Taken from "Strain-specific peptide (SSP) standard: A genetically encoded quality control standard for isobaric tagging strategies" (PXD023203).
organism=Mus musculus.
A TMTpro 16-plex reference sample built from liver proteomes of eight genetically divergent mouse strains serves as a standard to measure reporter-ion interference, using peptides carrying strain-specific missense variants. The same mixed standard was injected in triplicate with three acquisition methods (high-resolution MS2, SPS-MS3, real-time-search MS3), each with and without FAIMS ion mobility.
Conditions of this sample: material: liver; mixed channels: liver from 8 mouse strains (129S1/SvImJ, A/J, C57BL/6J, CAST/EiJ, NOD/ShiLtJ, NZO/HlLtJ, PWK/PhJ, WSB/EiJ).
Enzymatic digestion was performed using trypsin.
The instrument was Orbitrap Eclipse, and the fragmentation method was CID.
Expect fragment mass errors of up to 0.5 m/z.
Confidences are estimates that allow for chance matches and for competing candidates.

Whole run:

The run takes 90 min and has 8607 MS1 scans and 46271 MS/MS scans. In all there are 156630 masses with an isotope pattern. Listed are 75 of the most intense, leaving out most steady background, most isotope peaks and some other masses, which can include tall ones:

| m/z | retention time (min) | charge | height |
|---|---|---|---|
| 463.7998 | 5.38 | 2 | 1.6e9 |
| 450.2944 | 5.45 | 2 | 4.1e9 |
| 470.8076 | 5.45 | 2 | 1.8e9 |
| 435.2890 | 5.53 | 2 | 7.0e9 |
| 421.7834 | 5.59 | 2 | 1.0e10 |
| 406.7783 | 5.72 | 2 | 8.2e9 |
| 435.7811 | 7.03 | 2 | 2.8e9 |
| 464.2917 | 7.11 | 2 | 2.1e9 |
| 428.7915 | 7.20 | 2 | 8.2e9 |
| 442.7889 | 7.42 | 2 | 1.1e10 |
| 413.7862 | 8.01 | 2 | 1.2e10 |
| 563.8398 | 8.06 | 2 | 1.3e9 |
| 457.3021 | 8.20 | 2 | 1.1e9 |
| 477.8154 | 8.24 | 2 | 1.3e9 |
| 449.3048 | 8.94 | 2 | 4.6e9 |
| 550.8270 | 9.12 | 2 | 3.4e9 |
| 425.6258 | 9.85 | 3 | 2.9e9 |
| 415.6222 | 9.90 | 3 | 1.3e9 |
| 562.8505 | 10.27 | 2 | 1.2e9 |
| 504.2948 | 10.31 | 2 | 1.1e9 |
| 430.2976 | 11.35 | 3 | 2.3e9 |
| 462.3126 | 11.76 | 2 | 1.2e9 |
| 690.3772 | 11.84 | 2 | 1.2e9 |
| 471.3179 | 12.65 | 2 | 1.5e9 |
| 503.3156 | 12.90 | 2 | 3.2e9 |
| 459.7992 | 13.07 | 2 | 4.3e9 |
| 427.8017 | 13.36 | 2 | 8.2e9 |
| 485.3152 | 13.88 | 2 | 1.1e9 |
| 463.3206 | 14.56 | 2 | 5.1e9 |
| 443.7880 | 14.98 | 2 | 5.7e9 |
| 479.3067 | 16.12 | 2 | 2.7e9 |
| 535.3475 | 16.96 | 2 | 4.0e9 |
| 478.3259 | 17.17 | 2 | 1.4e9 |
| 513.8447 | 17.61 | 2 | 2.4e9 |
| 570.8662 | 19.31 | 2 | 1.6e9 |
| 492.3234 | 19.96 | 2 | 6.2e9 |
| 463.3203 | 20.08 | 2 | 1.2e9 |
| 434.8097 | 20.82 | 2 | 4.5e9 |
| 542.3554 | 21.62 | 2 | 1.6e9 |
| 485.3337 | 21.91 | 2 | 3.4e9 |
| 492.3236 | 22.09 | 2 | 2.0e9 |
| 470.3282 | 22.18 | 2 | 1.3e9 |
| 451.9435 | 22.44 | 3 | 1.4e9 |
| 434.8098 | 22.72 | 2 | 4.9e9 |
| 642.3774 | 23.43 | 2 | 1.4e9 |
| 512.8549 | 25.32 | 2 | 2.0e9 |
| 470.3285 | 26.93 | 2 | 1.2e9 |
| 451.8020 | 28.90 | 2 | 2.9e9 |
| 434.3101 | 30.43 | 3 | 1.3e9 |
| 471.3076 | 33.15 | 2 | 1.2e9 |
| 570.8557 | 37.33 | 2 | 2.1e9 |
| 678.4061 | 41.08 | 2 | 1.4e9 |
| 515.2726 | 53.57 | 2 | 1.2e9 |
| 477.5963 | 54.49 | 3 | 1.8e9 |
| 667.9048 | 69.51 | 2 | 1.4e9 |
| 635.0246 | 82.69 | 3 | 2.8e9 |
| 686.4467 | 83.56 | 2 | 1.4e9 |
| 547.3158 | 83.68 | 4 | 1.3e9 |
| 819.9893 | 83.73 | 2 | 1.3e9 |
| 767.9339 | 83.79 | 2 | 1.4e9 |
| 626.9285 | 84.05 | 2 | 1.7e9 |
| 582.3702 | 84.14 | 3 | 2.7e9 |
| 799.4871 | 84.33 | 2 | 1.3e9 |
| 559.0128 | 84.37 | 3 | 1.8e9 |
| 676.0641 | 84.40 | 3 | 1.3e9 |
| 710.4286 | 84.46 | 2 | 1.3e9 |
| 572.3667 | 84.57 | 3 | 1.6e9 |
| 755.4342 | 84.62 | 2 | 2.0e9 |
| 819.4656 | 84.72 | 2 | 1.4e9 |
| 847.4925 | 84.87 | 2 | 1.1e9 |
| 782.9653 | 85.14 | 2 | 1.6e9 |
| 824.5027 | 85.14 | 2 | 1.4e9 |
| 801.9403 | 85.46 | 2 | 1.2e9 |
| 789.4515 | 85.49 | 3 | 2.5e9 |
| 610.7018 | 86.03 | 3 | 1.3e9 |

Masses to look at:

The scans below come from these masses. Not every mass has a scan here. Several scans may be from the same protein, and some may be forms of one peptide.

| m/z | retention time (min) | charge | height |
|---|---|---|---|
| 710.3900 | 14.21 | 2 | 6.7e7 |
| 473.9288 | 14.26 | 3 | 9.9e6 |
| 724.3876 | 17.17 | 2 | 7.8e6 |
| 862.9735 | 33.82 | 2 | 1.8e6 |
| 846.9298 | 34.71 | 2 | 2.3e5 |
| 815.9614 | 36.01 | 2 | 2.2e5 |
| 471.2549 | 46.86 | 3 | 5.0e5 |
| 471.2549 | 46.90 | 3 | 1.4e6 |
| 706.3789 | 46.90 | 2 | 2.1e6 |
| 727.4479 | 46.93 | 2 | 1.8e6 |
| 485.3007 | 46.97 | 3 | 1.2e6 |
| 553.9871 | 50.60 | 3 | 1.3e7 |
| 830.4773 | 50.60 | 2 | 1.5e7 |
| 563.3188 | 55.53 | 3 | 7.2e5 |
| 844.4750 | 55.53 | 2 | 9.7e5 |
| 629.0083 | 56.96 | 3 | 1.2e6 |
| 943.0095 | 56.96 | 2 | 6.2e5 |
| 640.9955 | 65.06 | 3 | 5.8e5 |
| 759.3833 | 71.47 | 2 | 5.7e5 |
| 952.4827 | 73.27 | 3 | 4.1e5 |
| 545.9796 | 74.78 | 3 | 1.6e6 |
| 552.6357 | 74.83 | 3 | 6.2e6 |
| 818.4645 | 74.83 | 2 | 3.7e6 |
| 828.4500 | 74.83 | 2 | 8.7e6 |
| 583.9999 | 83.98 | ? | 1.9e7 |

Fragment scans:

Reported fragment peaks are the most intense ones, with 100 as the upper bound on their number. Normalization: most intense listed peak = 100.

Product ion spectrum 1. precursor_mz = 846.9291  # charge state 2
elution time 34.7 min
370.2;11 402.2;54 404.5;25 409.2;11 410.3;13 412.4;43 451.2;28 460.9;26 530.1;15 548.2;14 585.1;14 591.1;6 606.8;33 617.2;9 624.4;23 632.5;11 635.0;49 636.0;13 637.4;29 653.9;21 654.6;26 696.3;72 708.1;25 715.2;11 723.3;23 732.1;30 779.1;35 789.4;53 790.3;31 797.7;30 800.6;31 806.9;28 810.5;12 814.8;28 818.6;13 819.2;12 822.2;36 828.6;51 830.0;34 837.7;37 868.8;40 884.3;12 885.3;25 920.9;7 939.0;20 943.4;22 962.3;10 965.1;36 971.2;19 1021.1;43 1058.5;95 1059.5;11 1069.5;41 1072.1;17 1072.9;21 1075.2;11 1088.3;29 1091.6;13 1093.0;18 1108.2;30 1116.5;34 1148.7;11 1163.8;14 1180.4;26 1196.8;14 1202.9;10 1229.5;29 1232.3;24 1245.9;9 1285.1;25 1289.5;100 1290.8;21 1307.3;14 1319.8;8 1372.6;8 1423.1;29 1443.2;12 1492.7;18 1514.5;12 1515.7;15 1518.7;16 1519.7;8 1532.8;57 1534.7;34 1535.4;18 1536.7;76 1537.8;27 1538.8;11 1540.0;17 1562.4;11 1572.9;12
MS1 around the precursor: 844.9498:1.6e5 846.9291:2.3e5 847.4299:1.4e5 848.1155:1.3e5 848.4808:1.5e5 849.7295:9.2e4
Best hit: [+304.2071]-VGYVYGDSTSGQR [near certain, 99%]
Annotation: 548.2: y5, 624.4: b3, 635.0: y6, 636.0: y6 13C, 723.3: b4, 837.7: precursor-H2O^2, 943.4: b6, 1058.5: b7, 1059.5: b7 13C, 1069.5: y10, 1289.5: y12, 1372.6: b11-H2O, 1518.7: b12, 1519.7: b12 13C

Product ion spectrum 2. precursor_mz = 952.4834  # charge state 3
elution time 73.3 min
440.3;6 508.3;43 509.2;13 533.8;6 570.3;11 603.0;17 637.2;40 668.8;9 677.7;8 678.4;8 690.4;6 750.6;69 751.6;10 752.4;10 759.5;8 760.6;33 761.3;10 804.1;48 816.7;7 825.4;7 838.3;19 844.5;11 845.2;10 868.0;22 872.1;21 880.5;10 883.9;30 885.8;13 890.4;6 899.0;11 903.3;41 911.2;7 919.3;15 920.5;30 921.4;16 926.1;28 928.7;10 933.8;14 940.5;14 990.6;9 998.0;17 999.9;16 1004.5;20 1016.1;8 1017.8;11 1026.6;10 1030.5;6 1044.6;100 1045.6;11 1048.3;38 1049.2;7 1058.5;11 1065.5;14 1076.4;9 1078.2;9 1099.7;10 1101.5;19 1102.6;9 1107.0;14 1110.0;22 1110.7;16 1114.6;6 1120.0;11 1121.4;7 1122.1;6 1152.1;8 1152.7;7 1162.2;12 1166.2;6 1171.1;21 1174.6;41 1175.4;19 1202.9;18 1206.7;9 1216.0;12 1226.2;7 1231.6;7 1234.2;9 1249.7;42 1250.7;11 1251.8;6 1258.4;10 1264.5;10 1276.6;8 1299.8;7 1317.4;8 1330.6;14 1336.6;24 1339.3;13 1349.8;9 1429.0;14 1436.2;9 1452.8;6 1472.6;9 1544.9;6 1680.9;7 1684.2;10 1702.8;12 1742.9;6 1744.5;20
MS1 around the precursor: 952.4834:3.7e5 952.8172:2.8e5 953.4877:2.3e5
Best hit: [+304.2071]-DLGGNDNMGASPDTQQTVIEGK[+304.2071] [near certain, 99%]
Annotation: 508.3: y2, 509.2: y2 13C, 637.2: y3, 668.8: b11^2, 750.6: y4, 751.6: y4 13C, 760.6: y11^2, 761.3: b5, 804.1: y12^2, 825.4: b14^2, 868.0: y14^2, 880.5: b15-H2O^2, 933.8: y15^2, 990.6: y16^2 or b7, 1044.6: b18-H2O^2, 1048.3: y17^2, 1110.0: b19^2, 1121.4: b8, 1162.2: y20^2, 1174.6: b20^2, 1202.9: b21^2, 1206.7: y8, 1231.6: b10-H2O, 1249.7: b10, 1250.7: b10 13C, 1336.6: b11

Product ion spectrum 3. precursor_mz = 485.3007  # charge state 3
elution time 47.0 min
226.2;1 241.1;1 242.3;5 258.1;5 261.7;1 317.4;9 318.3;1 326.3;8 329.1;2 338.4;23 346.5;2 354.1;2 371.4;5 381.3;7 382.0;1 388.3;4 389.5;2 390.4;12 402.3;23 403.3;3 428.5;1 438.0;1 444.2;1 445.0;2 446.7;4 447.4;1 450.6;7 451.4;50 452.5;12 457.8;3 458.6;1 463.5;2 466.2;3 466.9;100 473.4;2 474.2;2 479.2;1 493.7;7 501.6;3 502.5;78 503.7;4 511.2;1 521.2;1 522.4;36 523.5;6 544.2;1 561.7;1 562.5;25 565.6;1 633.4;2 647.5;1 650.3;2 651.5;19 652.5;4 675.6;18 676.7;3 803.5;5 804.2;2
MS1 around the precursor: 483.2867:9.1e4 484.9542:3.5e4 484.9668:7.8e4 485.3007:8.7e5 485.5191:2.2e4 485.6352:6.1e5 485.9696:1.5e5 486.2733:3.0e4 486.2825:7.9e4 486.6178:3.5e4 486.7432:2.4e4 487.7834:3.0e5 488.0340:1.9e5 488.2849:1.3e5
Best hit: [+304.2071]-GTVLQEAK[+304.2071] [near certain, 99%]
Annotation: 326.3: y3^2, 338.4: b4^2, 390.4: y4^2, 402.3: b5^2, 451.4: y1, 452.5: y1 13C, 463.5: b2, 466.9: b6^2, 502.5: b7^2, 522.4: y2, 523.5: y2 13C, 562.5: b3, 633.4: y3-H2O, 651.5: y3, 652.5: y3 13C, 675.6: b4, 676.7: b4 13C, 803.5: b5

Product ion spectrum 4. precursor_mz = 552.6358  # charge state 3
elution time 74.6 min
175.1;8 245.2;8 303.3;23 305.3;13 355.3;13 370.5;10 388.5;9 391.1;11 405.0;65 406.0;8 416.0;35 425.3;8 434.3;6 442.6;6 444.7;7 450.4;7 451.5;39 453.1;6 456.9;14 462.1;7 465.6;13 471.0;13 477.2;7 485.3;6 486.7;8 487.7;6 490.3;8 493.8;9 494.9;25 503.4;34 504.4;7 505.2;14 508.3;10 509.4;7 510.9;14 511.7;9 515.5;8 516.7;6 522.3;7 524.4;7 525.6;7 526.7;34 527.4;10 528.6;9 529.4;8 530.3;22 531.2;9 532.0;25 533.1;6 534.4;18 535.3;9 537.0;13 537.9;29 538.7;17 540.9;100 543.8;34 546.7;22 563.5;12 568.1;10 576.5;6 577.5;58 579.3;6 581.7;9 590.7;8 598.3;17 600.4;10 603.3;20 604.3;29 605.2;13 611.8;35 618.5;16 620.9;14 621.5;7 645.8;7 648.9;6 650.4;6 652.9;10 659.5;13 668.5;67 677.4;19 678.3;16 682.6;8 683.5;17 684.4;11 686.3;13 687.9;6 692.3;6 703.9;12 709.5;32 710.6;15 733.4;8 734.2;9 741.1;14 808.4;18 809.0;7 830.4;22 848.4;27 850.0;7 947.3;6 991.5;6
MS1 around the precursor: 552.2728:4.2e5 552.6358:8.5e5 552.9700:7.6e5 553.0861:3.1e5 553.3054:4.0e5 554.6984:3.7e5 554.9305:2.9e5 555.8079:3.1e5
Best hit: [+304.2071]-TVFGVDETSLQR [near certain, 99%]
Annotation: 175.1: y1, 303.3: y2, 405.0: b5^2, 416.0: y3, 485.3: y4-H2O, 503.4: y4, 504.4: y4 13C, 505.2: b2, 526.7: b7^2, 576.5: y10^2, 577.5: b8^2, 604.3: y5, 605.2: y5 13C, 611.8: b9-H2O^2, 620.9: b9^2, 668.5: b10-H2O^2, 677.4: b10^2, 709.5: b4, 710.6: b4 13C, 733.4: y6, 808.4: b5, 848.4: y7

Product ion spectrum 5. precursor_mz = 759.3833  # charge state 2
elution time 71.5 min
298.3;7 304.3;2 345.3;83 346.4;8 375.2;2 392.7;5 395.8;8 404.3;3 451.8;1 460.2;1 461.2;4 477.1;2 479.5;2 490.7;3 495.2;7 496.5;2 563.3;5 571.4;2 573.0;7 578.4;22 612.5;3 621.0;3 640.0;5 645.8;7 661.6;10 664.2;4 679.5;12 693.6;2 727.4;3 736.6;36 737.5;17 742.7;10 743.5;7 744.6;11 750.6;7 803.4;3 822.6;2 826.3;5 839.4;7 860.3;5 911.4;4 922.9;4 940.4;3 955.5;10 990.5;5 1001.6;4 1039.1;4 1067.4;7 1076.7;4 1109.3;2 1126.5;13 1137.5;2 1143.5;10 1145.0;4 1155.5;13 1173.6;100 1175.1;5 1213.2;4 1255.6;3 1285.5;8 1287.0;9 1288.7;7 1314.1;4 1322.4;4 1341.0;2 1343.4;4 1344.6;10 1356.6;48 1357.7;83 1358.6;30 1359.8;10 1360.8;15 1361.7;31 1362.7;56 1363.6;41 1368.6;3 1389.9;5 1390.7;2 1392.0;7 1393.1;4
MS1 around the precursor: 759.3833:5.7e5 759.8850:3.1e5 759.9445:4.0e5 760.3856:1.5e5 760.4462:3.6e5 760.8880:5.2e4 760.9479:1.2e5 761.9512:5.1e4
Best hit: [+304.2071]-SSVTFECDLGR [near certain, 99%]
Annotation: 345.3: y3, 460.2: y4, 461.2: b2-H2O, 563.3: y5, 578.4: b3, 661.6: b4-H2O, 679.5: b4, 750.6: precursor-H2O^2, 839.4: y7, 940.4: y8, 955.5: b6, 1126.5: y10, 1155.5: b8-H2O, 1173.6: b8

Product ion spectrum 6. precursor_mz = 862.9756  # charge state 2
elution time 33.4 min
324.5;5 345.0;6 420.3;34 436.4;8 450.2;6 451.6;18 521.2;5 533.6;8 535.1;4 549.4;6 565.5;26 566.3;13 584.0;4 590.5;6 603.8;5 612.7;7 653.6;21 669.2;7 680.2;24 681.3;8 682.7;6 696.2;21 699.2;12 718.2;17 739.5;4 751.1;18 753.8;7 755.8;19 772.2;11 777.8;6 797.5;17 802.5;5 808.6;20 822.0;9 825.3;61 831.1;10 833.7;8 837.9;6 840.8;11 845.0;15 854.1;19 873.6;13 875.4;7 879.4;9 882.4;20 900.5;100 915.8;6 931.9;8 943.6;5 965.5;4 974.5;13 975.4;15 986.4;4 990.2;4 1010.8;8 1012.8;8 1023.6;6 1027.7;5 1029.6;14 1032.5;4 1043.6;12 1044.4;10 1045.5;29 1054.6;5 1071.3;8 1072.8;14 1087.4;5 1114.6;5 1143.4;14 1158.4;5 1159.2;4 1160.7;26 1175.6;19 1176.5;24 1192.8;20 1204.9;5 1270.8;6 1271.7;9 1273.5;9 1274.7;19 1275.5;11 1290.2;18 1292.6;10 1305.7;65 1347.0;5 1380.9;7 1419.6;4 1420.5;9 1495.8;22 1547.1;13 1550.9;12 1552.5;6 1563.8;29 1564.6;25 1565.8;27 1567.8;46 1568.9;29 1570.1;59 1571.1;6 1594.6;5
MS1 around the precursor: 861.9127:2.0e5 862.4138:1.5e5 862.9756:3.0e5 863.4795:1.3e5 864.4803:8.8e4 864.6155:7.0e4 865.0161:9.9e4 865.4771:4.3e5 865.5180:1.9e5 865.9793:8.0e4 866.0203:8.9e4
Best hit: [+304.2071]-DLYEPTHGGK[+304.2071] [near certain, 98%]
Annotation: 420.3: b1, 565.5: y3, 566.3: y3 13C, 653.6: y9^2, 696.2: b3, 797.5: a4, 825.3: b4, 854.1: precursor-H2O^2, 900.5: y6, 1023.6: b6, 1029.6: y7, 1160.7: b7, 1175.6: y8-NH3, 1192.8: y8, 1274.7: b9, 1305.7: y9

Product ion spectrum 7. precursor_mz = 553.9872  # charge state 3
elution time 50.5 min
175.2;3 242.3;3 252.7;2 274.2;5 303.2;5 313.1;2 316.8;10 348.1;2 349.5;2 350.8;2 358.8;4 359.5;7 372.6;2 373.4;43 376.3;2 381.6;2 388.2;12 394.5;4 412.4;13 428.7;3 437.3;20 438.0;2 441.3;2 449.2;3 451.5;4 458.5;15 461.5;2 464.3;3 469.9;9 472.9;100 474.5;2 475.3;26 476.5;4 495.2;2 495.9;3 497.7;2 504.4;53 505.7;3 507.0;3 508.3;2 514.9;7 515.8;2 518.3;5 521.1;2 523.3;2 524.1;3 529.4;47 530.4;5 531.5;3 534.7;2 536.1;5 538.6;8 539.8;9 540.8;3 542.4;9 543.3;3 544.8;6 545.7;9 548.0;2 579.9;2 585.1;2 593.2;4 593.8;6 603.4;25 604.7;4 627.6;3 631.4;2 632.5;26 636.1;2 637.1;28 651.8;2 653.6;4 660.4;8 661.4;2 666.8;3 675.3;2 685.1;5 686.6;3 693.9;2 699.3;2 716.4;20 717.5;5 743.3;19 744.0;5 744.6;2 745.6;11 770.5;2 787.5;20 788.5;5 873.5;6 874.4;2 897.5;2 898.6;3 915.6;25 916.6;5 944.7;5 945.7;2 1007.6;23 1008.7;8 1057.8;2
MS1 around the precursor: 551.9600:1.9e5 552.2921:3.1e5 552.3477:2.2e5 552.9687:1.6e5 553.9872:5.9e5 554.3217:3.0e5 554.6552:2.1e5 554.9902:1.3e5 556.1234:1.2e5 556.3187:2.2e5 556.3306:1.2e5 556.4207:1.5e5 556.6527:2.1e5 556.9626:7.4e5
Best hit: [+304.2071]-AQQIQALQSNVR [near certain, 99%]
Annotation: 175.2: y1, 274.2: y2, 316.8: b3^2, 358.8: y6^2, 373.4: b4^2, 376.3: b1, 388.2: y3, 458.5: y8^2, 472.9: b6^2, 475.3: y4, 504.4: b2, 514.9: y9^2, 529.4: b7^2, 603.4: y5, 632.5: b3, 637.1: b9^2, 716.4: y6, 717.5: y6 13C, 743.3: b11^2, 745.6: b4, 787.5: y7, 788.5: y7 13C, 873.5: b5, 874.4: b5 13C, 915.6: y8, 916.6: y8 13C, 944.7: b6, 945.7: b6 13C, 1057.8: b7

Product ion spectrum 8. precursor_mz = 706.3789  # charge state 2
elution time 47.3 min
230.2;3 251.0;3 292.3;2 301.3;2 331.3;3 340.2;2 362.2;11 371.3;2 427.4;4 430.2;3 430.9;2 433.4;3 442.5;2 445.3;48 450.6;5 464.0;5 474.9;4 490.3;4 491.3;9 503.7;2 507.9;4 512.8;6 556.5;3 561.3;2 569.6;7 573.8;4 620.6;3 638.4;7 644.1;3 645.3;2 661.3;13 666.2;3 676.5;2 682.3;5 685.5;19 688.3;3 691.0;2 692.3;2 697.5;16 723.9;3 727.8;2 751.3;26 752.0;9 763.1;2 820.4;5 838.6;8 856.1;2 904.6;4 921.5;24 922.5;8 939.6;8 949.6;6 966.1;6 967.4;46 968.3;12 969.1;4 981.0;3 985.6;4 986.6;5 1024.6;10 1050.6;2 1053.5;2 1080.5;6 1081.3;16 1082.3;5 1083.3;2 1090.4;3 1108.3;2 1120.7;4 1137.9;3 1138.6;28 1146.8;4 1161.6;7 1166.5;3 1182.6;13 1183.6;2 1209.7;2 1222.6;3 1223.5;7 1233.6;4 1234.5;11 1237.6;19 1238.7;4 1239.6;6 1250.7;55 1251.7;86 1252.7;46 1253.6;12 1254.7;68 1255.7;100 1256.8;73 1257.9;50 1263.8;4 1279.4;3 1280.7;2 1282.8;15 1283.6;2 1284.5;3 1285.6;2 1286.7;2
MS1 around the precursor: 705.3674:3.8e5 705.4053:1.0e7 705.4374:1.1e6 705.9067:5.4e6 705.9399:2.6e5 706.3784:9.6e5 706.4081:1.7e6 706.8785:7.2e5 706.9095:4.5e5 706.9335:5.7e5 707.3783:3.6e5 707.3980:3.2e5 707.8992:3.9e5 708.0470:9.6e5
Best hit: [+304.2071]-GEFLSEGGGVR [near certain, 99%]
Annotation: 362.2: b1, 445.3: y5, 491.3: b2, 638.4: b3, 661.3: y7, 697.5: precursor-H2O^2, 751.3: b4, 820.4: b5-H2O, 838.6: b5, 921.5: y9, 922.5: y9 13C, 967.4: b6, 968.3: b6 13C, 1024.6: b7, 1050.6: y10, 1081.3: b8, 1082.3: b8 13C, 1138.6: b9, 1237.6: b10, 1238.7: b10 13C

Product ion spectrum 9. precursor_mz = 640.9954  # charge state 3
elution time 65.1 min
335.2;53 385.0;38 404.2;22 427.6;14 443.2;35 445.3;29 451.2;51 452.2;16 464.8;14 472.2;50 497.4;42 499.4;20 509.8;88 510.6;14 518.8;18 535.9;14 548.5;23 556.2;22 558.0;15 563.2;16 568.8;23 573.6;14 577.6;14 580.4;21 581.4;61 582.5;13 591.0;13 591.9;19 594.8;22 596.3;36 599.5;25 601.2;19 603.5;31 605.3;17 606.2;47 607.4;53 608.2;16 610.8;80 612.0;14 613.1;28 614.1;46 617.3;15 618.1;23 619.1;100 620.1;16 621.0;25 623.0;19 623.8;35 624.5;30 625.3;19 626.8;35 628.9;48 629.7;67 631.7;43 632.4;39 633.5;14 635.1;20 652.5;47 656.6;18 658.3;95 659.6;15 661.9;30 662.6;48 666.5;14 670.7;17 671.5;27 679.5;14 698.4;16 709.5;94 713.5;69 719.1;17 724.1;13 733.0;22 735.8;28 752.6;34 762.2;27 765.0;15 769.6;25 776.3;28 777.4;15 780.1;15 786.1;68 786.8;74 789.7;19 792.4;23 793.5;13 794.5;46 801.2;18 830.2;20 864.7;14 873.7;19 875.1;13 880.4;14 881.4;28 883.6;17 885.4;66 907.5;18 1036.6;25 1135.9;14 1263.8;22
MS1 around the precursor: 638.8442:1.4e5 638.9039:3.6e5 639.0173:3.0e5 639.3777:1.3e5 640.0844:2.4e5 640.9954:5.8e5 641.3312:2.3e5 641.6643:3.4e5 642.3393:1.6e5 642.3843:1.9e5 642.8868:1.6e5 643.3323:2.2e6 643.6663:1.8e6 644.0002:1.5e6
Best hit: [+304.2071]-LYAGPTEVQWHC[+57.0215]R [near certain, 99%]
Annotation: 335.2: y2, 443.2: y6^2, 472.2: y3, 509.8: b7-H2O^2, 518.8: b7^2, 581.4: b2, 582.5: b2 13C, 624.5: a3, 632.4: b9^2, 652.5: b3, 658.3: y4, 709.5: b4, 752.6: y12^2, 885.4: y6, 907.5: b6, 1036.6: b7, 1263.8: b9

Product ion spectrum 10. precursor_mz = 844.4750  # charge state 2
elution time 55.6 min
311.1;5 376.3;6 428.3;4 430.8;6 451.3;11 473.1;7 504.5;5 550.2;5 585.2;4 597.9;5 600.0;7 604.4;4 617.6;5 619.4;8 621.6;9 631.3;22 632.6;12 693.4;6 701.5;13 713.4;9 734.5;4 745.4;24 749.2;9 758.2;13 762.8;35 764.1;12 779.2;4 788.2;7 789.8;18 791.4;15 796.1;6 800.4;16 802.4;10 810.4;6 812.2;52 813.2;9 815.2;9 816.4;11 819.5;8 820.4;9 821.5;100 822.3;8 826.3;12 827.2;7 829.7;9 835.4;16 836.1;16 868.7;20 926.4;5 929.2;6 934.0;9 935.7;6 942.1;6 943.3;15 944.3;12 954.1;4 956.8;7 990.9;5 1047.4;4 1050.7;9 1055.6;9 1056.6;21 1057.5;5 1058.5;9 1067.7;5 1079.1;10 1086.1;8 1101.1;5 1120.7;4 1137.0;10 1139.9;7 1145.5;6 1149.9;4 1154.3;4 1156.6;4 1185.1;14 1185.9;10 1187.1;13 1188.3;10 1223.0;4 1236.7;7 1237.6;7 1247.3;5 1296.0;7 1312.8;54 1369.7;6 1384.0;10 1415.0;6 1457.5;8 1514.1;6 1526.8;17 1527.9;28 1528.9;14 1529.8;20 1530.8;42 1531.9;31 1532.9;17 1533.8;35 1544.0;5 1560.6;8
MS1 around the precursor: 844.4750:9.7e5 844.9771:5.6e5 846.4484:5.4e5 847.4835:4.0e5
Compared with scan 7, this peptide measures about 28.00 Da heavier. Shared peaks include scan 7's b1, b2, b3 and b4. Moved by the same mass: scan 7's y5 to 631.3, y7 to 815.2, y8 to 943.3.
Best hit: [+304.2071]-AQQIQALQS[+27.9949]NVR [very likely, 85%]; else none of these [long shot, 15%]
Annotation: 376.3: b1, 504.5: b2, 604.4: a3, 631.3: y5, 632.6: b3, 745.4: b4, 815.2: y7, 835.4: precursor-H2O^2, 943.3: y8, 1056.6: y9, 1312.8: y11

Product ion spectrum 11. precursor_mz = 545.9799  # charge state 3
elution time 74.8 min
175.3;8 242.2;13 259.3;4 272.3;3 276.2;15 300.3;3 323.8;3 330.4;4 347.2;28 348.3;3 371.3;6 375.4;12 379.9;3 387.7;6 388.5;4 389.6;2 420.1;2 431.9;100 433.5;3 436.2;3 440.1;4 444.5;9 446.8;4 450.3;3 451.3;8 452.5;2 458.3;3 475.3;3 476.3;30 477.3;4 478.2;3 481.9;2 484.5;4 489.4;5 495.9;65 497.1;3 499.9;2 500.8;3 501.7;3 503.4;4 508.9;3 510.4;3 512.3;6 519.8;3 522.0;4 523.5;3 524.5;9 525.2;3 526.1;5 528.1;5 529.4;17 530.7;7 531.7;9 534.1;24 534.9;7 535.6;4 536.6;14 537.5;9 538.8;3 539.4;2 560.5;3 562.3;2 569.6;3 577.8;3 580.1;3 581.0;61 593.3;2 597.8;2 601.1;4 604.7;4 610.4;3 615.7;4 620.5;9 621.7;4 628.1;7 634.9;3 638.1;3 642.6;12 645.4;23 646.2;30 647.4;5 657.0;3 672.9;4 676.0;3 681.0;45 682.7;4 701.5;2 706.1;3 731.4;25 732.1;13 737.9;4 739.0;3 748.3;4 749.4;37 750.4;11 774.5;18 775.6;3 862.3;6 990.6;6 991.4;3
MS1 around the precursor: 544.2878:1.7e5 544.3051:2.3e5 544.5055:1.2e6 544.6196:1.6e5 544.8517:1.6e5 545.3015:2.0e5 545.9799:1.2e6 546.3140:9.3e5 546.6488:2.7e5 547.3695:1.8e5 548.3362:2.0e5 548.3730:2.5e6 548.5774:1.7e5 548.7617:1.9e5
Best hit: [+304.2071]-TTIELQVAEATR [near certain, 99%]
Annotation: 175.3: y1, 276.2: y2, 347.2: y3, 375.4: b4^2, 431.9: b5^2, 444.5: y8^2, 458.3: y4-H2O, 476.3: y4, 477.3: y4 13C, 495.9: b6^2, 529.4: y5-H2O, 536.6: b7-H2O^2, 581.0: b8^2, 620.5: b3, 645.4: b9^2, 646.2: y6, 647.4: y6 13C, 681.0: b10^2, 731.4: b11^2 or b4-H2O, 749.4: b4, 750.4: b4 13C, 774.5: y7, 775.6: y7 13C, 990.6: b6

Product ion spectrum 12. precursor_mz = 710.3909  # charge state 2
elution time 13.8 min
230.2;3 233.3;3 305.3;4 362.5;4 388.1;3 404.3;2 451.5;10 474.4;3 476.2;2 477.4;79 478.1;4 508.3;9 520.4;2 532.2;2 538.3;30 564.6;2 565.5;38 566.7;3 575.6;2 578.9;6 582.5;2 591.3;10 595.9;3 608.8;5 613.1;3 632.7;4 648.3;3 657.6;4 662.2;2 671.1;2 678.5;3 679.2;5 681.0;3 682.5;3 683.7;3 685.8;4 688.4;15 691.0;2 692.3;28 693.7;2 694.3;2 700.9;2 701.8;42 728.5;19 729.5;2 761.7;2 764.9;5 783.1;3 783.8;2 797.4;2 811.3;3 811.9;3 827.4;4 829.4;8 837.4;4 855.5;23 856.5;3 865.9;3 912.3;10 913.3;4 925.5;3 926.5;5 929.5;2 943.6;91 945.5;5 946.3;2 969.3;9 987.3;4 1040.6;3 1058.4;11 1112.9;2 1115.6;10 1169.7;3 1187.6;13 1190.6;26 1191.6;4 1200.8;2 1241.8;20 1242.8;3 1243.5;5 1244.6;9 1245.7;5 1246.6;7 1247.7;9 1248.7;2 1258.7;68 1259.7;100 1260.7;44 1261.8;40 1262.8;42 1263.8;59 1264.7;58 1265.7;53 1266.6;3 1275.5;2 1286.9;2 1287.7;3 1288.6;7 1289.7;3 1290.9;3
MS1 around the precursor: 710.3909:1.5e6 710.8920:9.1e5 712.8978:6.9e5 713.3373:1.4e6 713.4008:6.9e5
Best hit: [+304.2071]-GDNTYGGK[+304.2071] [near certain, 99%]
Annotation: 362.5: b1, 451.5: y1, 477.4: b2, 508.3: y2, 565.5: y3, 591.3: b3, 692.3: b4, 701.8: precursor-H2O^2, 728.5: y4, 729.5: y4 13C, 837.4: b5-H2O, 855.5: b5, 856.5: b5 13C, 912.3: b6, 913.3: b6 13C, 925.5: y6-H2O, 926.5: y6-NH3, 943.6: y6, 969.3: b7, 1040.6: y7-H2O, 1058.4: y7

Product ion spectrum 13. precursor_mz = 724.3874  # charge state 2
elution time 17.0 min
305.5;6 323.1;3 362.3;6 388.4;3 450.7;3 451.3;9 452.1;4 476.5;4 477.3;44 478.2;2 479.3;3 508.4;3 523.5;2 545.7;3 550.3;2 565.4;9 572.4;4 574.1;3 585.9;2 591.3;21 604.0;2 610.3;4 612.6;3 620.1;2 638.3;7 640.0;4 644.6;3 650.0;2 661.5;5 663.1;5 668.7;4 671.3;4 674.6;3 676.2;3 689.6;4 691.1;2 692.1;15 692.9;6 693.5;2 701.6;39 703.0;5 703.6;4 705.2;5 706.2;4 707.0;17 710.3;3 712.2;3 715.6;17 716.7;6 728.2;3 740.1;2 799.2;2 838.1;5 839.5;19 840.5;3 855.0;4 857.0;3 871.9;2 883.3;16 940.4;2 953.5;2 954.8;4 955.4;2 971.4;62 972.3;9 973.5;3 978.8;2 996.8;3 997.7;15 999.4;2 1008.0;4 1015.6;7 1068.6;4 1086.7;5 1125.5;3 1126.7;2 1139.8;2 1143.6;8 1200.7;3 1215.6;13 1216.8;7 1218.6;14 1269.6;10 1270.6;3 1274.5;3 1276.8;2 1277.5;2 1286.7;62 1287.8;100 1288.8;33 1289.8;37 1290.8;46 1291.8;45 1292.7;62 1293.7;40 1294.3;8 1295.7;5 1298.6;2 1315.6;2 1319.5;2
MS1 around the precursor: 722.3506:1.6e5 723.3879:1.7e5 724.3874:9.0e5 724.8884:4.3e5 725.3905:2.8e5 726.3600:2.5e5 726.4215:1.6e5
Against scan 12, this peptide measures about 27.99 Da heavier. The peaks in common include scan 12's b1, b2, b3, y1, y2 and y3. Moved by the same mass: scan 12's b5 to 883.3, b6 to 940.4, y6 to 971.4.
Best hit: [+304.2071]-GDNT[+27.9949]YGGK[+304.2071] [very likely, 85%]; else none of these [long shot, 15%]
Annotation: 362.3: b1, 451.3: y1, 452.1: y1 13C, 477.3: b2, 478.2: b2 13C, 508.4: y2, 565.4: y3, 591.3: b3, 715.6: precursor-H2O^2, 839.5: y5-H2O, 883.3: b5, 940.4: b6, 953.5: y6-H2O, 971.4: y6, 972.3: y6 13C

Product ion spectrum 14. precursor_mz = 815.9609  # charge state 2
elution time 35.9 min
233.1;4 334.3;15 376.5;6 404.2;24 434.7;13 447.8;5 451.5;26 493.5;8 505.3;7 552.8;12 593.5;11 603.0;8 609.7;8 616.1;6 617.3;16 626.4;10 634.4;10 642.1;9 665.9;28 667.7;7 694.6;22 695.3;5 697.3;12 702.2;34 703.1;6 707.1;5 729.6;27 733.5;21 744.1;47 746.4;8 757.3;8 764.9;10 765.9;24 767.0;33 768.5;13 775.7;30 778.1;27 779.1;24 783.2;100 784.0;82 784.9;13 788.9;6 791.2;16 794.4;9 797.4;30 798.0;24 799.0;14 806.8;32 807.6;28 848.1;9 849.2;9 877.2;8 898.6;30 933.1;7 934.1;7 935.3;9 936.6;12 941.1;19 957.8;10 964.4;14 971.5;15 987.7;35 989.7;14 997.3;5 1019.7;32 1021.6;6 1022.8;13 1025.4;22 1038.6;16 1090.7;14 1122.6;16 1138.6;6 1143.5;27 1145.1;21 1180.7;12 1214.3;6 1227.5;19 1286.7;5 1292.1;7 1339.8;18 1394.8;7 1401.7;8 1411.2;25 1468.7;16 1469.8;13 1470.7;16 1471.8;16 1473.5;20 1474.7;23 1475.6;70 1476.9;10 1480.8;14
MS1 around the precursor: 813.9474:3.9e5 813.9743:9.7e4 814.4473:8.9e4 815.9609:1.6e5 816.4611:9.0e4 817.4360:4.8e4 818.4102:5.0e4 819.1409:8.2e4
Best hit: [+304.2071]-VTEVDSSTGK[+304.2071] [near certain, 99%]
Annotation: 376.5: a1, 404.2: b1, 451.5: y1, 505.3: b2, 634.4: b3, 733.5: b4, 783.2: y5, 806.8: precursor-H2O^2, 898.6: y6, 935.3: b6, 1180.7: b9, 1227.5: y9

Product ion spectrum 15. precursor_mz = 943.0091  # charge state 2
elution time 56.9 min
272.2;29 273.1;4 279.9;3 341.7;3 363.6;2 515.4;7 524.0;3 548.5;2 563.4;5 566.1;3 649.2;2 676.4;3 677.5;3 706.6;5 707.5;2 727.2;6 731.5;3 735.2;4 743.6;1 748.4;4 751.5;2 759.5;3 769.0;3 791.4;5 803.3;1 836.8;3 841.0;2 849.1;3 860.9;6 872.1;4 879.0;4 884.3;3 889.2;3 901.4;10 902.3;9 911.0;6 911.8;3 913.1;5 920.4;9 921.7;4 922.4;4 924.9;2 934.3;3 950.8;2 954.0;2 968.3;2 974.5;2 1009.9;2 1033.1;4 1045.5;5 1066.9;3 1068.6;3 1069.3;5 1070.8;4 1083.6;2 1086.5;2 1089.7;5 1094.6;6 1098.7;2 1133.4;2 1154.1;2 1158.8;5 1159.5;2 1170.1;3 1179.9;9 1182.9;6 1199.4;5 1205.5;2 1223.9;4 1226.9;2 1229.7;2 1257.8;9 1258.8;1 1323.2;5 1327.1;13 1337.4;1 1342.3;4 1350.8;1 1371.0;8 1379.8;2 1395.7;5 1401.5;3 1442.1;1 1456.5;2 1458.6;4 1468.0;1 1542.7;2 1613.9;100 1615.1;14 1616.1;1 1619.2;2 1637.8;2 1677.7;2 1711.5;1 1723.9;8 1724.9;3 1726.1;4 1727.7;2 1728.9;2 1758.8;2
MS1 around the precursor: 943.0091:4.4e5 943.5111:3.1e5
Best hit: [+304.2071]-ETGNPGGQLVLAGDPR [near certain, 99%]
Annotation: 272.2: y2, 515.4: y5, 706.6: b4, 707.5: b4 13C, 950.8: y9-H2O, 1158.8: b9, 1179.9: y12, 1257.8: b10, 1258.8: b10 13C, 1371.0: b11, 1613.9: b14, 1615.1: b14 13C

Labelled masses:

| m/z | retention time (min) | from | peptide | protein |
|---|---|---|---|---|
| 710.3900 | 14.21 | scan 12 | [+304.2071]-GDNTYGGK[+304.2071] | Scp2 |
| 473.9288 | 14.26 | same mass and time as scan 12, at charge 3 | [+304.2071]-GDNTYGGK[+304.2071] | Scp2 |
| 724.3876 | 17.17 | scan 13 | [+304.2071]-GDNT[+27.9949]YGGK[+304.2071] | Scp2 |
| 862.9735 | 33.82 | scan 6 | [+304.2071]-DLYEPTHGGK[+304.2071] | Papss2 |
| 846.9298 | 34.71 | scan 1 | [+304.2071]-VGYVYGDSTSGQR | Scp2 |
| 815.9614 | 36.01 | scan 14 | [+304.2071]-VTEVDSSTGK[+304.2071] | Nfxl1 |
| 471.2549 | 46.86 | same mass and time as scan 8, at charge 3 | [+304.2071]-GEFLSEGGGVR | Fga |
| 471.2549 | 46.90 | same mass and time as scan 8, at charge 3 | [+304.2071]-GEFLSEGGGVR | Fga |
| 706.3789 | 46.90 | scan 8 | [+304.2071]-GEFLSEGGGVR | Fga |
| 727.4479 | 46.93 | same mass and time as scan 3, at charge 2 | [+304.2071]-GTVLQEAK[+304.2071] | Scarb1 |
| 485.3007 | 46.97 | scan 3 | [+304.2071]-GTVLQEAK[+304.2071] | Scarb1 |
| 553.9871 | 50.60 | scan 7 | [+304.2071]-AQQIQALQSNVR | Fga |
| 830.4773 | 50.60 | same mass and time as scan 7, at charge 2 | [+304.2071]-AQQIQALQSNVR | Fga |
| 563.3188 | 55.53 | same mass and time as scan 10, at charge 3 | [+304.2071]-AQQIQALQS[+27.9949]NVR | Fga |
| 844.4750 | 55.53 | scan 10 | [+304.2071]-AQQIQALQS[+27.9949]NVR | Fga |
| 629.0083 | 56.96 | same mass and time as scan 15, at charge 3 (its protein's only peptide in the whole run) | [+304.2071]-ETGNPGGQLVLAGDPR | Mov10 (rests on one peptide) |
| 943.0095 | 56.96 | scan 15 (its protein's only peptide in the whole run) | [+304.2071]-ETGNPGGQLVLAGDPR | Mov10 (rests on one peptide) |
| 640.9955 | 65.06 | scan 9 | [+304.2071]-LYAGPTEVQWHC[+57.0215]R | Papss2 |
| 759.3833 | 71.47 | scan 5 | [+304.2071]-SSVTFECDLGR | Pigr |
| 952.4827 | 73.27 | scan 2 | [+304.2071]-DLGGNDNMGASPDTQQTVIEGK[+304.2071] | Pigr |
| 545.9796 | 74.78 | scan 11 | [+304.2071]-TTIELQVAEATR | Pigr |
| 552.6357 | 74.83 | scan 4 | [+304.2071]-TVFGVDETSLQR | Iigp1 |
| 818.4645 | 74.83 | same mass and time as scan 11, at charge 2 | [+304.2071]-TTIELQVAEATR | Pigr |
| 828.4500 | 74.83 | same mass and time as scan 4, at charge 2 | [+304.2071]-TVFGVDETSLQR | Iigp1 |
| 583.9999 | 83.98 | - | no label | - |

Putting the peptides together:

- Scans 1, 12 and 13: 2 peptides of Sterol carrier protein 2 (Scp2, P32020). These scans cover residues 62-74 and 334-341 of its 547 residues.
- Scans 2, 5 and 11: 3 peptides of Polymeric immunoglobulin receptor (Pigr, O70570). These scans cover residues 251-261, 450-461 and 698-719 of its 771 residues.
- Scans 6 and 9: 2 peptides of Bifunctional 3'-phosphoadenosine 5'-phosphosulfate synthase 2 (Papss2, O88428). These scans cover residues 492-504 and 531-540 of its 621 residues.
- Scans 7, 8 and 10: 2 peptides of Fibrinogen alpha chain (Fga, E9PV24). These scans cover residues 26-36 and 150-161 of its 789 residues.